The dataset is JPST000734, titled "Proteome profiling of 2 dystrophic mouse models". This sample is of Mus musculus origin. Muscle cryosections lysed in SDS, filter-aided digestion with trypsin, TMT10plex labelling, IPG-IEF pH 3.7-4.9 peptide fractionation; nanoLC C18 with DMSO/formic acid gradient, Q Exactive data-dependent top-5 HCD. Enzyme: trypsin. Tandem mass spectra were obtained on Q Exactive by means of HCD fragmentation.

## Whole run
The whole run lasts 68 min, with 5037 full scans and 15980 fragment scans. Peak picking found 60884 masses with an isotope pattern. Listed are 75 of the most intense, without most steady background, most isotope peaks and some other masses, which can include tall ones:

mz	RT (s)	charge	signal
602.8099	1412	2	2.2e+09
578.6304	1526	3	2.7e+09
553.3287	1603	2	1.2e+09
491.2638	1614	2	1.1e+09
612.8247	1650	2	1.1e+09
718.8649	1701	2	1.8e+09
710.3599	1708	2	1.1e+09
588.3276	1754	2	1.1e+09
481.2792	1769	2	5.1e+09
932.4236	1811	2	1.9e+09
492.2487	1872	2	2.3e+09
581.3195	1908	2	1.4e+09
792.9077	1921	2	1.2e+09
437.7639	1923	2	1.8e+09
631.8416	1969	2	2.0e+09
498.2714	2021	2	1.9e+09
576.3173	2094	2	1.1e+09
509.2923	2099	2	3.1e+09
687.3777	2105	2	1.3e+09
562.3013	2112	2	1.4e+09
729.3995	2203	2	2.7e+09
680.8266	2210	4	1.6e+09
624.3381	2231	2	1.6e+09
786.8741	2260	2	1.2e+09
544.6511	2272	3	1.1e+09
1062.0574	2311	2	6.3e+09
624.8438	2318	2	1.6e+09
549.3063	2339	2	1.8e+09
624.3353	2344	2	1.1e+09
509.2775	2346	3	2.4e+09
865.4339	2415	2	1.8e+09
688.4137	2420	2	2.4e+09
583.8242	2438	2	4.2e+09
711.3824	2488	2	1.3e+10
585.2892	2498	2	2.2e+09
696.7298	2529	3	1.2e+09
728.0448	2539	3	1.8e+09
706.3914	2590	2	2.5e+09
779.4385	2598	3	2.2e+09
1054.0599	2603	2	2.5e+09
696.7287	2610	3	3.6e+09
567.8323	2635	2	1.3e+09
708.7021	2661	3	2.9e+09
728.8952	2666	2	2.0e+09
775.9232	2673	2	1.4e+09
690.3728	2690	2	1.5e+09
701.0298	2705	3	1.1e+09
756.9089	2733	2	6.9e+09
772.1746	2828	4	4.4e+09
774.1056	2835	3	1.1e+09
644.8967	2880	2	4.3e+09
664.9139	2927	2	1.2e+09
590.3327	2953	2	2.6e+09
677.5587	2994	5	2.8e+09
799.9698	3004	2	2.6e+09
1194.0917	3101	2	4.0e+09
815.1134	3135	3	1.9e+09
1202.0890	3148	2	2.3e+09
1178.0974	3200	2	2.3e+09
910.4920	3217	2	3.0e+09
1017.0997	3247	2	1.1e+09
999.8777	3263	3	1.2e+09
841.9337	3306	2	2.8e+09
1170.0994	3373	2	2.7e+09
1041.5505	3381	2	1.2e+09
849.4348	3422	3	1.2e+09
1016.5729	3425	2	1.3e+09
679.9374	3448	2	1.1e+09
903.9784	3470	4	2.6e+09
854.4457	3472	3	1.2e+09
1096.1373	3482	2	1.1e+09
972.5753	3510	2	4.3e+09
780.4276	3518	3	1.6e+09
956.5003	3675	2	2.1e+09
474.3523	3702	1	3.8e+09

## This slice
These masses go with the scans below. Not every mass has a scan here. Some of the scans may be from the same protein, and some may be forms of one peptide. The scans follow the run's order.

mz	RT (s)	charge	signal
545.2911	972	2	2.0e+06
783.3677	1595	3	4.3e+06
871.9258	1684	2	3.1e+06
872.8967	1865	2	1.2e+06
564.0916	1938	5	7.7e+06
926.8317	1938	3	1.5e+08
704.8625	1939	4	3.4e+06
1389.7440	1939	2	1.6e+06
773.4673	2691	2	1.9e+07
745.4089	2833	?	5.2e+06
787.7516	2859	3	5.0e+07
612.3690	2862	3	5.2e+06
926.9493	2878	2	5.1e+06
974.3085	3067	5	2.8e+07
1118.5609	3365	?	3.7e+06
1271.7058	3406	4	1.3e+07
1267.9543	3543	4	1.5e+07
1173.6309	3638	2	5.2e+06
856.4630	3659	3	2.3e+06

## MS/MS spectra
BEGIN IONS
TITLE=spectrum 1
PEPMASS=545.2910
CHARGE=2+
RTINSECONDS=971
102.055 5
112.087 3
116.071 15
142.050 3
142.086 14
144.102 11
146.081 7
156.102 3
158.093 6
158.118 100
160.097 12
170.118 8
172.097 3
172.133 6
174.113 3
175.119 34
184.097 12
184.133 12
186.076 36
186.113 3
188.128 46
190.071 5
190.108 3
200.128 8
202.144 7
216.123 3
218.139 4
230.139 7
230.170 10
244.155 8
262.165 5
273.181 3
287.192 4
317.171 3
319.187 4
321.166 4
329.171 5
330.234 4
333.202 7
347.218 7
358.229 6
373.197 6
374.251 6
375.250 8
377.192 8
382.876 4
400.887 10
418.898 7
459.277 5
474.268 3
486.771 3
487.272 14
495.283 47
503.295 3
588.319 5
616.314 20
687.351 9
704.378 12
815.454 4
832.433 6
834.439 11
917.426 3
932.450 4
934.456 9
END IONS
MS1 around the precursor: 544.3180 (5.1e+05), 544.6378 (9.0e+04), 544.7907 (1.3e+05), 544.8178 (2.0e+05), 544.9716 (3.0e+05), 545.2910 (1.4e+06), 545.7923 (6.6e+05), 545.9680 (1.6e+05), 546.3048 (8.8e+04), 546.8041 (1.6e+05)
Putative IDs:
  (+229.16)-GAEEAK(+100.02)R (prob. 0.90)
Source protein: Phosphoglycerate mutase 2 (Pgam2, O70250)
Peaks accounted for:
  102.055 imm. E
  112.087 imm. R-NH3
  158.093 y1-NH3
  175.119 y1
  230.170 intact tag
  287.192 b1
  330.234 a2
  358.229 b2
  459.277 a3
  474.268 y3
  487.272 b3
  588.319 a4
  616.314 b4
  687.351 b5

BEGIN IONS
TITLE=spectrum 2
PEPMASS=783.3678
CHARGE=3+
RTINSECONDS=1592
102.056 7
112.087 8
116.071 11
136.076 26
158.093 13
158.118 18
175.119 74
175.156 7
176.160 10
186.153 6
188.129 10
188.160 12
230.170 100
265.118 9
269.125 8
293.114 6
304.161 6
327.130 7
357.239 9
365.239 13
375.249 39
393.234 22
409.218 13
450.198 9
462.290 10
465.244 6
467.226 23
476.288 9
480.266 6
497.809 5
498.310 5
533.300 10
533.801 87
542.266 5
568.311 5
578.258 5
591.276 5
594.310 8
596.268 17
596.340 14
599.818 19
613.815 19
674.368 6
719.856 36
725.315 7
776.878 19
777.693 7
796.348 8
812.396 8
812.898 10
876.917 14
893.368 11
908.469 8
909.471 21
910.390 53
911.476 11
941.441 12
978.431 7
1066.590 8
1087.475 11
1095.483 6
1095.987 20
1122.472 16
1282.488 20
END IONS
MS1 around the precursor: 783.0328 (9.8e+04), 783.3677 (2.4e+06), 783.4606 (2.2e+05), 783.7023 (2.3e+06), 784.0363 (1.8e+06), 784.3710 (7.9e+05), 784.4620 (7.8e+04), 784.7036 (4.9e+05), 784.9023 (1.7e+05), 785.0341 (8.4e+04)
Putative IDs:
  (+229.16)-YSNK(+229.16)DC(+57.02)PDNAEEYER (prob. 0.99)
Source protein: Cytoplasmic FMR1-interacting protein 1 (Cyfip1, Q7TMB8)
Peaks accounted for:
  102.056 imm. E
  112.087 imm. R-NH3
  136.076 imm. Y
  158.093 y1-NH3
  175.119 y1
  230.170 intact tag
  265.118 internal-EY-CO
  293.114 internal-EY
  304.161 y2
  327.130 internal-PDN
  365.239 a1
  393.234 b1
  450.198 y3-NH3
  467.226 y3
  476.288 b4^2
  480.266 b2
  533.801 b5^2
  578.258 y4-H2O
  594.310 b3
  596.268 y4
  613.815 b6^2
  674.368 internal-SNK(+229.16)D
  719.856 b8^2
  725.315 y5
  776.878 b9^2
  777.693 prec-NH3^3
  796.348 y6
  812.396 b10^2
  812.898 b10^2 isotope
  876.917 b11^2
  893.368 y7-NH3
  910.390 y7
  941.441 b12^2
  978.431 y14^2
  1066.590 b5
  1122.472 y9

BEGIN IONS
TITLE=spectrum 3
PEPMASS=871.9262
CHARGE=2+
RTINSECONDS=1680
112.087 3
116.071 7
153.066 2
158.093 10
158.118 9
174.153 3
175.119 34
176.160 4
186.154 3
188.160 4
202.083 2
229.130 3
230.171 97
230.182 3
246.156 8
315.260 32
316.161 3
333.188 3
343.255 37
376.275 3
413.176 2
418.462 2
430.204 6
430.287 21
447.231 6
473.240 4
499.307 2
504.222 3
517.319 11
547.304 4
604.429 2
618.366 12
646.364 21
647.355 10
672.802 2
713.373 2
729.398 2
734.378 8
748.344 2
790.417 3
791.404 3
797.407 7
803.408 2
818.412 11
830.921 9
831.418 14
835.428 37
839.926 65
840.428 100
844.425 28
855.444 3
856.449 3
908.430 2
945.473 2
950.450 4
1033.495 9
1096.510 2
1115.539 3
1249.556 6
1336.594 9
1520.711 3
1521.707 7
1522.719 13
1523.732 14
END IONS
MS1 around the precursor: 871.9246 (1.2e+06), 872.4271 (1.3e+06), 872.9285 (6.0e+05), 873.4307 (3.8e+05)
Putative IDs:
  (+229.16)-LSSEM(+15.99)N(+0.98)TSTVNSAR (prob. 0.99)
Source protein: Lamin-B1 (Lmnb1, P14733)
Peaks accounted for:
  112.087 imm. R-NH3
  158.093 y1-NH3
  175.119 y1
  229.130 y2-NH3
  230.171 intact tag
  246.156 y2
  315.260 a1
  316.161 y3-NH3
  333.188 y3
  343.255 b1
  430.204 y4-NH3
  430.287 b2
  447.231 y4
  499.307 b3-H2O
  517.319 b3
  618.366 a4
  646.364 b4
  647.355 y6
  729.398 b5-CH4SO
  734.378 y7
  835.428 y8
  839.926 prec-CH4SO^2
  840.428 prec-CH4SO^2 isotope
  844.425 b6-CH4SO
  908.430 b6
  945.473 b7-CH4SO
  950.450 y9
  1033.495 y10-CH4SO
  1096.510 b8
  1336.594 y13-CH4SO

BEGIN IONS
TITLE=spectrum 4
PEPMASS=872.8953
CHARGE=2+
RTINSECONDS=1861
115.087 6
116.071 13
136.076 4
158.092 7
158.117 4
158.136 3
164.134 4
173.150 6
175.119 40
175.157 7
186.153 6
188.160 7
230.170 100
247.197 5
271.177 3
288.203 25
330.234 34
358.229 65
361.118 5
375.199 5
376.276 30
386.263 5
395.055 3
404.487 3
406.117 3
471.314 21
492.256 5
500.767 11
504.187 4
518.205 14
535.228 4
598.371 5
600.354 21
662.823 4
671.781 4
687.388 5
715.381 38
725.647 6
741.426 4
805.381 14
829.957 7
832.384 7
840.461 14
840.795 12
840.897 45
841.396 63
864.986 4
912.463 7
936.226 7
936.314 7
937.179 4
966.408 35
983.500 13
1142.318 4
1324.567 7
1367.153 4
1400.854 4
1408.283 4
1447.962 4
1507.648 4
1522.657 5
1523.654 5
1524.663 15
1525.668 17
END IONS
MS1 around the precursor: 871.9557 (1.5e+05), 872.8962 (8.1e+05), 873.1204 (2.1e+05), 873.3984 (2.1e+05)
Putative IDs:
  (+229.16)-QLEDM(+15.99)NAYC(+57.02)GE(+14.02)R (prob. 0.90)
Source protein: Myosin-binding protein C, slow-type (Mybpc1, Q6P6L5)
Peaks accounted for:
  136.076 imm. Y
  158.092 y1-NH3
  175.119 y1
  230.170 intact tag
  330.234 a1
  358.229 b1
  361.118 internal-C(+57.02)GE(+14.02)
  375.199 y3
  471.314 b2
  518.205 y4-NH3
  535.228 y4
  600.354 b3
  687.388 a4
  715.381 b4
  840.897 prec-CH4SO^2
  841.396 prec-CH4SO^2 isotope
  912.463 b6-CH4SO
  966.408 y8-CH4SO
  983.500 b7-CH4SO

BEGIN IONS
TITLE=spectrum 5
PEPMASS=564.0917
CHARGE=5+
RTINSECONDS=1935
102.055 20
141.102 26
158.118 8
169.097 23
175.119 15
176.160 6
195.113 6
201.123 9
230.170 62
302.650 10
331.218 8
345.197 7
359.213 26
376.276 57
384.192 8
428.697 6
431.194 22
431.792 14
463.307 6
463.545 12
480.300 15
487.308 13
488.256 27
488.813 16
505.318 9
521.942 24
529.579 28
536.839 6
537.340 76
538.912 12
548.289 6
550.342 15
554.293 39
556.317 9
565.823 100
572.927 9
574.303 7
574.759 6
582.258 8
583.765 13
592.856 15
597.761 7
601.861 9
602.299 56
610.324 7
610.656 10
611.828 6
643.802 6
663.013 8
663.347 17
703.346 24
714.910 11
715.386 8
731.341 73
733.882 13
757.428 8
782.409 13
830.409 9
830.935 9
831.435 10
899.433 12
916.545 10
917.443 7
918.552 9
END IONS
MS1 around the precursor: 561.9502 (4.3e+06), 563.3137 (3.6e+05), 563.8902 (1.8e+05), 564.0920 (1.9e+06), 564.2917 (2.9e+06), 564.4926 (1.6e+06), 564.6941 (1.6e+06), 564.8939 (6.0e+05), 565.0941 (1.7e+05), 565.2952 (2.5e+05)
Putative IDs:
  (+229.16)-EENEVSAPAPPPEEPNK(+229.16)EK(+229.16) with a calcium ion in place of two protons (+37.947 Da); the site is not settled (prob. 0.90)
Source protein: Myosin-binding protein C, slow-type (Mybpc1, Q6P6L5)
Peaks accounted for:
  102.055 imm. E
  141.102 internal-AP-CO
  169.097 internal-AP
  195.113 internal-PP
  230.170 intact tag
  331.218 a1
  359.213 b1
  376.276 y1
  431.792 y3^2
  480.300 y4-NH3^2
  487.308 y2-H2O
  488.256 b2
  488.813 y4^2
  505.318 y2
  521.942 y9^3
  537.340 y5^2
  554.293 y10^3
  574.303 a3
  592.856 y6-H2O^2
  601.861 y6^2
  602.299 b3
  610.324 y12^3
  610.656 y12^3 isotope
  663.013 y14^3
  663.347 y14^3 isotope
  703.346 a4
  731.341 b4
  733.882 y8^2
  782.409 y9^2
  830.409 b5
  830.935 y10^2
  831.435 y10^2 isotope
  899.433 b6-H2O
  917.443 b6

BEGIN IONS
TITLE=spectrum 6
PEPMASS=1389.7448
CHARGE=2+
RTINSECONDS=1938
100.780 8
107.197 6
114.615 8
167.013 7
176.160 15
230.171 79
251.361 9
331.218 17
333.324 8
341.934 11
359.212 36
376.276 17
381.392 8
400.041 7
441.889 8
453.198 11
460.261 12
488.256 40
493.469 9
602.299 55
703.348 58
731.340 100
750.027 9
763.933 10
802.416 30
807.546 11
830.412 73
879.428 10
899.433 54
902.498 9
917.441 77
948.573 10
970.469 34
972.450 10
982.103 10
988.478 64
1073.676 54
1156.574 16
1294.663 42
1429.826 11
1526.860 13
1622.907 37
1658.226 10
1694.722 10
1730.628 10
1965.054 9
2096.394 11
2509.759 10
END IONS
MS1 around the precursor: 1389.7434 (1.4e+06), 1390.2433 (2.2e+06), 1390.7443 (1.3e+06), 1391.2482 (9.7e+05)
Compared with scan 5, this peptide measures about 37.95 Da lighter. The peaks in common include scan 5's b1, b2, b3, b4, b5, b6 and y1.
Putative IDs:
  (+229.16)-EENEVSAPAPPPEEPNK(+229.16)EK(+229.16) (prob. 0.99)
Source protein: Myosin-binding protein C, slow-type (Mybpc1, Q6P6L5)
Peaks accounted for:
  230.171 intact tag
  331.218 a1
  359.212 b1
  376.276 y1
  453.198 internal-PPEE
  460.261 a2
  488.256 b2
  602.299 b3
  703.348 a4
  731.340 b4
  802.416 a5
  830.412 b5
  899.433 b6-H2O
  917.441 b6
  970.469 b7-H2O
  988.478 b7
  1073.676 y5
  1156.574 b9
  1622.907 y10

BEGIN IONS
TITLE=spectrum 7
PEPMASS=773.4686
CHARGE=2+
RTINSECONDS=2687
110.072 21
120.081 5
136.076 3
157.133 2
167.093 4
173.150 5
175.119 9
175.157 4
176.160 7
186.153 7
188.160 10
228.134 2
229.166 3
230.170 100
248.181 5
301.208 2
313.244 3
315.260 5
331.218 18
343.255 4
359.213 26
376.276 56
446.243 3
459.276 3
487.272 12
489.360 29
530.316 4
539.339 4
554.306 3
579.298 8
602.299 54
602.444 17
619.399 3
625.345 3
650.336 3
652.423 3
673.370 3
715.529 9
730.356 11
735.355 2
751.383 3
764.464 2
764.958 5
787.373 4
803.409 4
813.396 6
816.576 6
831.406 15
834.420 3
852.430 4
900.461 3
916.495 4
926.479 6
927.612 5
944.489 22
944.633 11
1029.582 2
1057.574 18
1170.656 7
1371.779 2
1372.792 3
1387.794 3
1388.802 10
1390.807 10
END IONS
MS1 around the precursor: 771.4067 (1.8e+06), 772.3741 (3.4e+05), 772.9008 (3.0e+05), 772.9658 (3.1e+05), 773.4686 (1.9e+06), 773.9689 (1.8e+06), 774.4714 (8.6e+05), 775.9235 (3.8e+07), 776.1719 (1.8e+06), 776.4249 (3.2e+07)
Putative IDs:
  (+229.16)-EQDQTLLLK(+229.16) (prob. 0.99)
Source protein: CLIP-associating protein 1 (Clasp1, Q80TV8)
Peaks accounted for:
  230.170 intact tag
  331.218 a1
  359.213 b1
  376.276 y1
  459.276 a2
  487.272 b2
  489.360 y2
  602.299 b3
  602.444 y3
  715.529 y4
  730.356 b4
  764.464 prec-H2O^2
  764.958 prec-NH3^2
  803.409 a5
  813.396 b5-H2O
  816.576 y5
  831.406 b5
  916.495 a6
  926.479 b6-H2O
  927.612 y6-NH3
  944.489 b6
  944.633 y6
  1029.582 a7
  1057.574 b7
  1170.656 b8

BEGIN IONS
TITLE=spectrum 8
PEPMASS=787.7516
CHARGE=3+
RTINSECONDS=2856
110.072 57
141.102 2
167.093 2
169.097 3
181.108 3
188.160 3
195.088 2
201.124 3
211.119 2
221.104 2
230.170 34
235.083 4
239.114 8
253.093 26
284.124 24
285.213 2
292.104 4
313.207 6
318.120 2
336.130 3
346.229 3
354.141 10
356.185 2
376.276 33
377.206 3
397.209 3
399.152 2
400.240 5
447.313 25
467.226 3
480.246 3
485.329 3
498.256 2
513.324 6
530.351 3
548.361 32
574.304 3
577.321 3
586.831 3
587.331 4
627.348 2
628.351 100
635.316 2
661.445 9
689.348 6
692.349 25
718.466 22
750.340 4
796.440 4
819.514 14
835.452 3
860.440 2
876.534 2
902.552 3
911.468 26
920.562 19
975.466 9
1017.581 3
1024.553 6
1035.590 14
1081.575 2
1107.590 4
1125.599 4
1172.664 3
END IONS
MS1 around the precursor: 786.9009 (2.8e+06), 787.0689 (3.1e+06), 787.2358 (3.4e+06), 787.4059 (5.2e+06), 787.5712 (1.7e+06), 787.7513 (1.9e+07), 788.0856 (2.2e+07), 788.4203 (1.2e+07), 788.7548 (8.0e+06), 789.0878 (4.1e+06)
Putative IDs:
  (+229.16)-M(+15.99)SLDPADLTHDTTGLTAK(+229.16) (prob. 0.99)
Source protein: Neudesin (Nenf, Q9CQ45)
Peaks accounted for:
  110.072 imm. H
  141.102 internal-PA-CO
  169.097 internal-PA
  201.124 internal-SL
  211.119 internal-TH-CO
  221.104 internal-TH-H2O
  230.170 intact tag
  239.114 internal-TH
  253.093 internal-HD
  284.124 internal-DPA
  336.130 internal-THD-H2O
  354.141 internal-THD
  376.276 y1
  377.206 b1
  397.209 internal-LDPA
  399.152 internal-DPAD
  400.240 b2-CH4SO
  447.313 y2
  467.226 internal-DLTH
  498.256 internal-PADLT
  513.324 b3-CH4SO
  530.351 y3-H2O
  548.361 y3
  577.321 b3
  586.831 y9^2
  587.331 y9^2 isotope
  628.351 y10-H2O^2
  635.316 internal-PADLTH
  661.445 y4
  692.349 b4
  718.466 y5
  796.440 b6-CH4SO
  819.514 y6
  835.452 y14^2
  860.440 b6
  902.552 y7-H2O
  911.468 b7-CH4SO
  920.562 y7
  975.466 b7
  1017.581 y8-H2O
  1024.553 b8-CH4SO
  1035.590 y8
  1125.599 b9-CH4SO

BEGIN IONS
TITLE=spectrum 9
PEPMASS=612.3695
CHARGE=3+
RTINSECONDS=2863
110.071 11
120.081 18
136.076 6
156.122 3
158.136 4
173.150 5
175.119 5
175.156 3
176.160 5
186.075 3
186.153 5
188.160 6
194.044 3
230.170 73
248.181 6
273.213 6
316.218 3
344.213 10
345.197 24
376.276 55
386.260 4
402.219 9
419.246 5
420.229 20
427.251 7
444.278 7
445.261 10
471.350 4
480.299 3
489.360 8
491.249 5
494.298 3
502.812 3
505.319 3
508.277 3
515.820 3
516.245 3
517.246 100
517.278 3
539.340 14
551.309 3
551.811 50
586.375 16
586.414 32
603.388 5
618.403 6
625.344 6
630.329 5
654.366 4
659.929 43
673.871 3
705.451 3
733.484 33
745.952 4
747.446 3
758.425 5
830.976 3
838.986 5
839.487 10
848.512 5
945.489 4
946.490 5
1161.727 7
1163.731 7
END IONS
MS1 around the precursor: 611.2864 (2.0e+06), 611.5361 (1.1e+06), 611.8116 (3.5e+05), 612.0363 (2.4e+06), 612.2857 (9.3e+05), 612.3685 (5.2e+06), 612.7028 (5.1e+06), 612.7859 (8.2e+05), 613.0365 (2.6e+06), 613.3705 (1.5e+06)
Putative IDs:
  (+229.16)-DGN(+0.98)LK(+229.16)DFPIK(+229.16) (prob. 0.99)
Source protein: Protein-arginine deiminase type-2 (Padi2, Q08642)
Peaks accounted for:
  120.081 imm. F
  230.170 intact tag
  345.197 b1
  376.276 y1
  402.219 b2
  471.350 y2-H2O
  489.360 y2
  494.298 b5^2
  517.246 b3
  551.811 b6^2
  586.375 internal-N(+0.98)LK(+229.16)
  586.414 y3
  603.388 y6^2
  625.344 b7^2
  630.329 b4
  659.929 y7^2
  673.871 b8^2
  733.484 y4
  745.952 y9^2
  848.512 y5

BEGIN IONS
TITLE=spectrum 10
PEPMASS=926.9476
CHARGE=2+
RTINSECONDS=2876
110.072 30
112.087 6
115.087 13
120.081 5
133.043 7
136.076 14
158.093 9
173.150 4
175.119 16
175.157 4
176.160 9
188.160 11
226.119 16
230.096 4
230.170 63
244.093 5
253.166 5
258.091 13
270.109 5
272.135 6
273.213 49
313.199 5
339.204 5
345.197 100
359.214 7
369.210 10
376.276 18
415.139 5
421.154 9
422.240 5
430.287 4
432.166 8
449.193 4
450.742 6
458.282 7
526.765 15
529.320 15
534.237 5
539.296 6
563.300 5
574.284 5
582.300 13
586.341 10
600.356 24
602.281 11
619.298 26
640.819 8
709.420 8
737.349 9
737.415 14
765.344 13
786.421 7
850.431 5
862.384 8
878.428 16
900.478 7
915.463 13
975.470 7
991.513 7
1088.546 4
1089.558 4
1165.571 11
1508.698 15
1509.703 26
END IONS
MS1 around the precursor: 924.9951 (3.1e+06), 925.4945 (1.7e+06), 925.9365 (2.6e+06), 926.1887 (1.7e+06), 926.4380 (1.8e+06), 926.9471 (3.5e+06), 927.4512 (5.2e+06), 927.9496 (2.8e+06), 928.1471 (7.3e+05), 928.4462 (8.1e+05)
Putative IDs:
  (+229.16)-DPC(+57.02)YLINEGIC(+57.02)NR (prob. 0.99)
Source protein: Isoform 3 of TSC22 domain family protein 3 (Tsc22d3, Q9Z2S7-3) (or a close relative)
Peaks accounted for:
  112.087 imm. R-NH3
  133.043 imm. C(cam)
  136.076 imm. Y
  158.093 y1-NH3
  175.119 y1
  230.170 intact tag
  272.135 y2-NH3
  345.197 b1
  421.154 internal-PC(+57.02)Y
  432.166 y3-NH3
  449.193 y3
  534.237 internal-PC(+57.02)YL
  574.284 a3
  602.281 b3
  619.298 y5
  737.349 a4
  765.344 b4
  850.431 a5
  862.384 y7
  878.428 b5
  975.470 y8
  991.513 b6
  1088.546 y9
  1089.558 y9 isotope
  1508.698 y12
  1509.703 y12 isotope

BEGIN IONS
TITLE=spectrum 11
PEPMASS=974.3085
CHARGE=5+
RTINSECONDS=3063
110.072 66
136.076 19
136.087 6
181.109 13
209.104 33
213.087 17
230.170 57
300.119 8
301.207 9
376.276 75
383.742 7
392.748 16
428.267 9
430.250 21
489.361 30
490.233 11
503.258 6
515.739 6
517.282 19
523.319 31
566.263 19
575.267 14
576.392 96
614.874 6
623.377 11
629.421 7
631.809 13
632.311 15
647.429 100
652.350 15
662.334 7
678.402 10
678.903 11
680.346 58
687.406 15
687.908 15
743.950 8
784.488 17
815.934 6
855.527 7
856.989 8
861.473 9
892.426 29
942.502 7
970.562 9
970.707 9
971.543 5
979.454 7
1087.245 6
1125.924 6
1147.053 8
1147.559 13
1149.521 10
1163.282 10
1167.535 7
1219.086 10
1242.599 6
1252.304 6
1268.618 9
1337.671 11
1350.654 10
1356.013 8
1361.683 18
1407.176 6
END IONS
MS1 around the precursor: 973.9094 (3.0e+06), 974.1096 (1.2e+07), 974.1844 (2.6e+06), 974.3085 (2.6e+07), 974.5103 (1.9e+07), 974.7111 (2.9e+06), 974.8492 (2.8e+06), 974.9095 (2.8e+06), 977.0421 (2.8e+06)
Putative IDs:
  (+229.16)-AESYPDSSTLVIDVAERDDSGVYNINLK(+229.16)NEAGEAHASIK(+229.16) with an M+2 precursor (prob. 0.95)
Source protein: Myosin-binding protein C, slow-type (Mybpc1, Q6P6L5)
Peaks accounted for:
  110.072 imm. H
  136.076 imm. Y
  181.109 internal-AH-CO
  209.104 internal-AH
  213.087 internal-PD
  230.170 intact tag
  300.119 internal-PDS
  301.207 b1
  376.276 y1
  383.742 y5-H2O^2
  392.748 y5^2
  428.267 y6^2
  430.250 b2
  489.361 y2
  517.282 b3
  576.392 y3
  629.421 y4-H2O
  647.429 y4
  652.350 a4
  662.334 b4-H2O
  680.346 b4
  784.488 y5
  855.527 y6
  856.989 y12^2
  892.426 b6
  970.562 y14^2
  979.454 b7
  1147.053 b19^2
  1147.559 b19^2 isotope
  1149.521 b9-H2O
  1167.535 b9
  1219.086 b21^2
  1268.618 b22^2
  1337.671 b33^3
  1361.683 b11-H2O
  1407.176 b24^2

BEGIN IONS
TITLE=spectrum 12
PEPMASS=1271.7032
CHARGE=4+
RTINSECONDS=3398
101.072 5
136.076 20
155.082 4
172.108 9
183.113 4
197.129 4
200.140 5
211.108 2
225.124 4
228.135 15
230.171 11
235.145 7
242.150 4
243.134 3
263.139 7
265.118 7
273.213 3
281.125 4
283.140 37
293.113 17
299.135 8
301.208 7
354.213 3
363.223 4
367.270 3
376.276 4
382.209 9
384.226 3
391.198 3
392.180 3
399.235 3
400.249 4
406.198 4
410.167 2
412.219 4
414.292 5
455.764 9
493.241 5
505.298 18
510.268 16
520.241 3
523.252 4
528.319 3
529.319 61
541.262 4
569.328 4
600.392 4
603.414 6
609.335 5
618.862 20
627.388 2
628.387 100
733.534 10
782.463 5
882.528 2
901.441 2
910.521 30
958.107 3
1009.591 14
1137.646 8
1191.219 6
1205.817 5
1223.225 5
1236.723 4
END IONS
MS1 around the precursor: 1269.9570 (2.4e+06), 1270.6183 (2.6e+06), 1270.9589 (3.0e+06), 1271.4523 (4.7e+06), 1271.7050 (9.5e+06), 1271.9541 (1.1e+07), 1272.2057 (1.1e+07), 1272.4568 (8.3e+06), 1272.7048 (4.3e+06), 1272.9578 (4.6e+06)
Putative IDs:
  (+229.16)-AIDVPGQVQVYELQPSNLEAEQPLQEIM(+15.99)GAVVADK(+229.16)DK(+229.16)K(+229.16) with an M+1 precursor (prob. 0.75)
  (+229.16)-AIDVPGQVQVYELQPSNLEAEQP(+15.99)LQEIMGAVVADK(+229.16)DK(+229.16)K(+229.16) with an M+1 precursor (prob. 0.10)
Source protein: BAG family molecular chaperone regulator 3 (Bag3, Q9JLV1), if the peptide is right
Fragments explained for the first candidate:
  101.072 imm. Q
  136.076 imm. Y
  155.082 internal-PG
  197.129 internal-VP
  200.140 internal-QV-CO
  225.124 internal-EL-H2O
  228.135 internal-QV
  230.171 intact tag
  235.145 internal-VY-CO
  242.150 internal-LQ
  243.134 internal-EL
  263.139 internal-VY
  265.118 internal-YE-CO
  273.213 a1
  281.125 internal-PSN-H2O
  283.140 internal-PGQ
  293.113 internal-YE
  299.135 internal-PSN
  301.208 b1
  367.270 y2^2
  376.276 y1
  382.209 internal-VPGQ
  391.198 internal-QVY
  392.180 internal-VYE
  406.198 internal-YEL
  412.219 internal-PSNL
  414.292 b2
  510.268 internal-PGQVQ
  520.241 internal-QVYE
  529.319 b3
  541.262 internal-PSNLE
  600.392 a4
  603.414 y4^2
  609.335 internal-PGQVQV
  628.387 b4
  733.534 y2
  782.463 b6
  882.528 a7
  910.521 b7
  1009.591 b8
  1137.646 b9
  1191.219 y16-CH4SO^2
  1205.817 y4
  1223.225 y16^2
  1236.723 b10

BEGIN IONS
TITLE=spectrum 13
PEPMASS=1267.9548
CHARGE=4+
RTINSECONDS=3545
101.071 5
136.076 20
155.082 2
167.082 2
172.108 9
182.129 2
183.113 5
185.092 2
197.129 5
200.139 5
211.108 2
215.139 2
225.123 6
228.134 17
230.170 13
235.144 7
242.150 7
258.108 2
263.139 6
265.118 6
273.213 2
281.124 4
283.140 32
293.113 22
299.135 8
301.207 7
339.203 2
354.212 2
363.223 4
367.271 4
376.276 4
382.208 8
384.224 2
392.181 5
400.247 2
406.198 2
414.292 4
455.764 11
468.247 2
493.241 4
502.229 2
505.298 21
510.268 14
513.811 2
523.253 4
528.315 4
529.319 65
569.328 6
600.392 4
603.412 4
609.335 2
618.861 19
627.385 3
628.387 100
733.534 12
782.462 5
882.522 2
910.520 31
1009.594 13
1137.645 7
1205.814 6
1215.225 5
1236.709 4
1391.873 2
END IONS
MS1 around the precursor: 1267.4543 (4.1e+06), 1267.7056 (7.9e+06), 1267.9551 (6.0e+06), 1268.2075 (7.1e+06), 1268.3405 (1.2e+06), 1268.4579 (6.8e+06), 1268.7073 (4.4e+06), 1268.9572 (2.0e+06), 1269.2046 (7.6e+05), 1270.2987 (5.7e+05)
Putative IDs:
  (+229.16)-AIDVPGQVQVYELQPSNLEAEQPLQEIMGAVVADK(+229.16)DK(+229.16)K(+229.16) with an M+2 precursor (prob. 0.75)
  (+229.16)-AIDVPGQVQVYELQPSN(+0.98)LEAEQPLQEIMGAVVADK(+229.16)DK(+229.16)K(+229.16) with an M+1 precursor (prob. 0.10)
Source protein: BAG family molecular chaperone regulator 3 (Bag3, Q9JLV1)
Fragments explained for the first candidate:
  101.071 imm. Q
  136.076 imm. Y
  155.082 internal-PG
  167.082 internal-PS-H2O
  185.092 internal-PS
  197.129 internal-VP
  200.139 internal-QV-CO
  228.134 internal-QV
  230.170 intact tag
  235.144 internal-VY-CO
  242.150 internal-LQ
  258.108 internal-EQ
  263.139 internal-VY
  265.118 internal-YE-CO
  273.213 a1
  281.124 internal-PSN-H2O
  283.140 internal-PGQ
  293.113 internal-YE
  299.135 internal-PSN
  301.207 b1
  339.203 internal-LQP
  367.271 y2^2
  376.276 y1
  382.208 internal-VPGQ
  392.181 internal-VYE
  406.198 internal-YEL
  414.292 b2
  468.247 internal-ELQP
  510.268 internal-PGQVQ
  529.319 b3
  600.392 a4
  603.412 y4^2
  609.335 internal-PGQVQV
  628.387 b4
  733.534 y2
  782.462 b6
  882.522 a7
  910.520 b7
  1009.594 b8
  1137.645 b9
  1205.814 y4
  1215.225 y16^2
  1236.709 b10
  1391.873 y6

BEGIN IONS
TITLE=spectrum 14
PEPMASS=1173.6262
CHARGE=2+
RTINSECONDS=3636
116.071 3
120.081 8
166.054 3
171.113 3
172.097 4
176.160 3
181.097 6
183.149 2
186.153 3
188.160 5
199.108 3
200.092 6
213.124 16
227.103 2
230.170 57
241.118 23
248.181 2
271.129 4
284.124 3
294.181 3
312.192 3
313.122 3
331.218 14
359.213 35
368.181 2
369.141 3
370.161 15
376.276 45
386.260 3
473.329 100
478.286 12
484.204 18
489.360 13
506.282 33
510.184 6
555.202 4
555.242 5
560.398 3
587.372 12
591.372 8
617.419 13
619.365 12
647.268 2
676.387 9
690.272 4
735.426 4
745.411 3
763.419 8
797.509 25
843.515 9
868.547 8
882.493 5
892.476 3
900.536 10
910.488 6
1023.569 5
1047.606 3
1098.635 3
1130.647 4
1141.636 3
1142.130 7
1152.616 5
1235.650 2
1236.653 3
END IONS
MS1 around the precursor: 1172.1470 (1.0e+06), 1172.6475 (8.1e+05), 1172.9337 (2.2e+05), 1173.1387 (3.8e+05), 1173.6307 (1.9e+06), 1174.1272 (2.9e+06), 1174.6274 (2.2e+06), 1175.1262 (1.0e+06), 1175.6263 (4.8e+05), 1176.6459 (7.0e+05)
Putative IDs:
  (+229.16)-EFIGSFLEM(+15.99)FGPEGALK(+229.16) (prob. 0.99)
Source protein: Choline-phosphate cytidylyltransferase A (Pcyt1a, P49586)
Peaks accounted for:
  120.081 imm. F
  230.170 intact tag
  284.124 internal-GPE
  331.218 a1
  359.213 b1
  376.276 y1
  478.286 a2
  489.360 y2
  506.282 b2
  560.398 y3
  591.372 a3
  617.419 y4
  619.365 b3
  676.387 b4
  735.426 a5
  745.411 b5-H2O
  763.419 b5
  843.515 y6
  882.493 a6
  892.476 b6-H2O
  900.536 y7
  910.488 b6
  1023.569 b7
  1047.606 y8
  1130.647 y9-CH4SO
  1141.636 prec-CH4SO^2
  1142.130 prec-CH4SO^2 isotope
  1152.616 b8
  1235.650 b9-CH4SO
  1236.653 b9-CH4SO isotope

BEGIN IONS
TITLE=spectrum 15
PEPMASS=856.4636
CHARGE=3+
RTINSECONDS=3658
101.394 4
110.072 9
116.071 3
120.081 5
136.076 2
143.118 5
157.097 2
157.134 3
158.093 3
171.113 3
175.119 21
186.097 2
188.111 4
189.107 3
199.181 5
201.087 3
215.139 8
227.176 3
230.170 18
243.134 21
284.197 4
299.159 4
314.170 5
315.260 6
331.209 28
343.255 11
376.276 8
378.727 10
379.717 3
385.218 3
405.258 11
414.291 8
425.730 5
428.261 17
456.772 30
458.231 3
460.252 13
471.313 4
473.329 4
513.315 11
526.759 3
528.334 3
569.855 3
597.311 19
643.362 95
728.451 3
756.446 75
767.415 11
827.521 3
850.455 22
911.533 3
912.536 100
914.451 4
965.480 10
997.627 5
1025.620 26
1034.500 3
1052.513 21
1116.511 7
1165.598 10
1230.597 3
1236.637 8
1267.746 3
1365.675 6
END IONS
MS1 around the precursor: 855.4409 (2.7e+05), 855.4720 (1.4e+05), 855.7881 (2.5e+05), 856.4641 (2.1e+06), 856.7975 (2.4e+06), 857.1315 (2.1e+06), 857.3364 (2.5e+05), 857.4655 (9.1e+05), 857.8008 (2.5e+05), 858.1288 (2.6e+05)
Putative IDs:
  (+229.16)-LAGGDLVGLLEALSDM(+15.99)GLHEGVR (prob. 0.99)
Source protein: Nuclear factor NF-kappa-B p100 subunit (Nfkb2, Q9WTK5)
Peaks accounted for:
  110.072 imm. H
  143.118 internal-GL-CO
  157.097 internal-VG
  158.093 y1-NH3
  171.113 internal-GL
  175.119 y1
  199.181 internal-LL-CO
  201.087 internal-EA
  215.139 internal-LE-CO
  227.176 internal-LL
  230.170 intact tag
  243.134 internal-LE
  284.197 internal-GLL
  299.159 y5^2
  314.170 internal-LEA
  315.260 a1
  331.209 y3
  343.255 b1
  414.291 b2
  460.252 y4
  471.313 b3
  528.334 b4
  597.311 y5
  643.362 b5
  728.451 a6
  756.446 b6
  767.415 y7
  850.455 prec-H2O^3
  912.536 b8
  914.451 y8
  965.480 y9-CH4SO
  997.627 a9
  1025.620 b9
  1052.513 y10-CH4SO
  1116.511 y10
  1165.598 y11-CH4SO
  1236.637 y12-CH4SO
  1267.746 b11
  1365.675 y13-CH4SO

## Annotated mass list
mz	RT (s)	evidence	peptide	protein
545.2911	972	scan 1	(+229.16)-GAEEAK(+100.02)R	Pgam2
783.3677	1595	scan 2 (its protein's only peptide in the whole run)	(+229.16)-YSNK(+229.16)DC(+57.02)PDNAEEYER	Cyfip1 (rests on one peptide)
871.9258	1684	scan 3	(+229.16)-LSSEM(+15.99)N(+0.98)TSTVNSAR	Lmnb1
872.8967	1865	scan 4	(+229.16)-QLEDM(+15.99)NAYC(+57.02)GE(+14.02)R	Mybpc1
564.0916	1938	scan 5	(+229.16)-EENEVSAPAPPPEEPNK(+229.16)EK(+229.16) and a calcium ion in place of two protons (+37.947 Da), position not fixed by the fragments	Mybpc1
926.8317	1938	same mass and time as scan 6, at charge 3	(+229.16)-EENEVSAPAPPPEEPNK(+229.16)EK(+229.16)	Mybpc1
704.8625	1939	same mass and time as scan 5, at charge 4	(+229.16)-EENEVSAPAPPPEEPNK(+229.16)EK(+229.16) with a calcium ion in place of two protons (+37.947 Da) (unlocalised)	Mybpc1
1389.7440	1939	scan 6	(+229.16)-EENEVSAPAPPPEEPNK(+229.16)EK(+229.16)	Mybpc1
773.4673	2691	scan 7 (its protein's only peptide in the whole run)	(+229.16)-EQDQTLLLK(+229.16)	Clasp1 (rests on one peptide)
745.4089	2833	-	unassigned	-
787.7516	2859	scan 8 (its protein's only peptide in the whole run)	(+229.16)-M(+15.99)SLDPADLTHDTTGLTAK(+229.16)	Nenf (rests on one peptide)
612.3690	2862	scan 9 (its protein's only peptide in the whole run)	(+229.16)-DGN(+0.98)LK(+229.16)DFPIK(+229.16)	Padi2 (rests on one peptide)
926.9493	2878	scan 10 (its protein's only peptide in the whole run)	(+229.16)-DPC(+57.02)YLINEGIC(+57.02)NR	Tsc22d3 (or a close relative) (rests on one peptide)
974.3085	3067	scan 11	(+229.16)-AESYPDSSTLVIDVAERDDSGVYNINLK(+229.16)NEAGEAHASIK(+229.16) with an M+2 precursor	Mybpc1
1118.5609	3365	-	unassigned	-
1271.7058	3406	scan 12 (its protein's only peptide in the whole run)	(+229.16)-AIDVPGQVQVYELQPSNLEAEQPLQEIM(+15.99)GAVVADK(+229.16)DK(+229.16)K(+229.16) with an M+1 precursor (uncertain)	Bag3, if the peptide is right (rests on one peptide)
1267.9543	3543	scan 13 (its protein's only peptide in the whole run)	(+229.16)-AIDVPGQVQVYELQPSNLEAEQPLQEIMGAVVADK(+229.16)DK(+229.16)K(+229.16) with an M+2 precursor (uncertain)	Bag3 (rests on one peptide)
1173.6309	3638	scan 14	(+229.16)-EFIGSFLEM(+15.99)FGPEGALK(+229.16)	Pcyt1a
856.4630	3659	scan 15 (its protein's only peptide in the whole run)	(+229.16)-LAGGDLVGLLEALSDM(+15.99)GLHEGVR	Nfkb2 (rests on one peptide)

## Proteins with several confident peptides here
- Scans 4, 5, 6 and 11: 3 peptides of Myosin-binding protein C, slow-type (Mybpc1, Q6P6L5). These scans cover residues 8-26, 348-359 and 576-614 of its 1124 residues.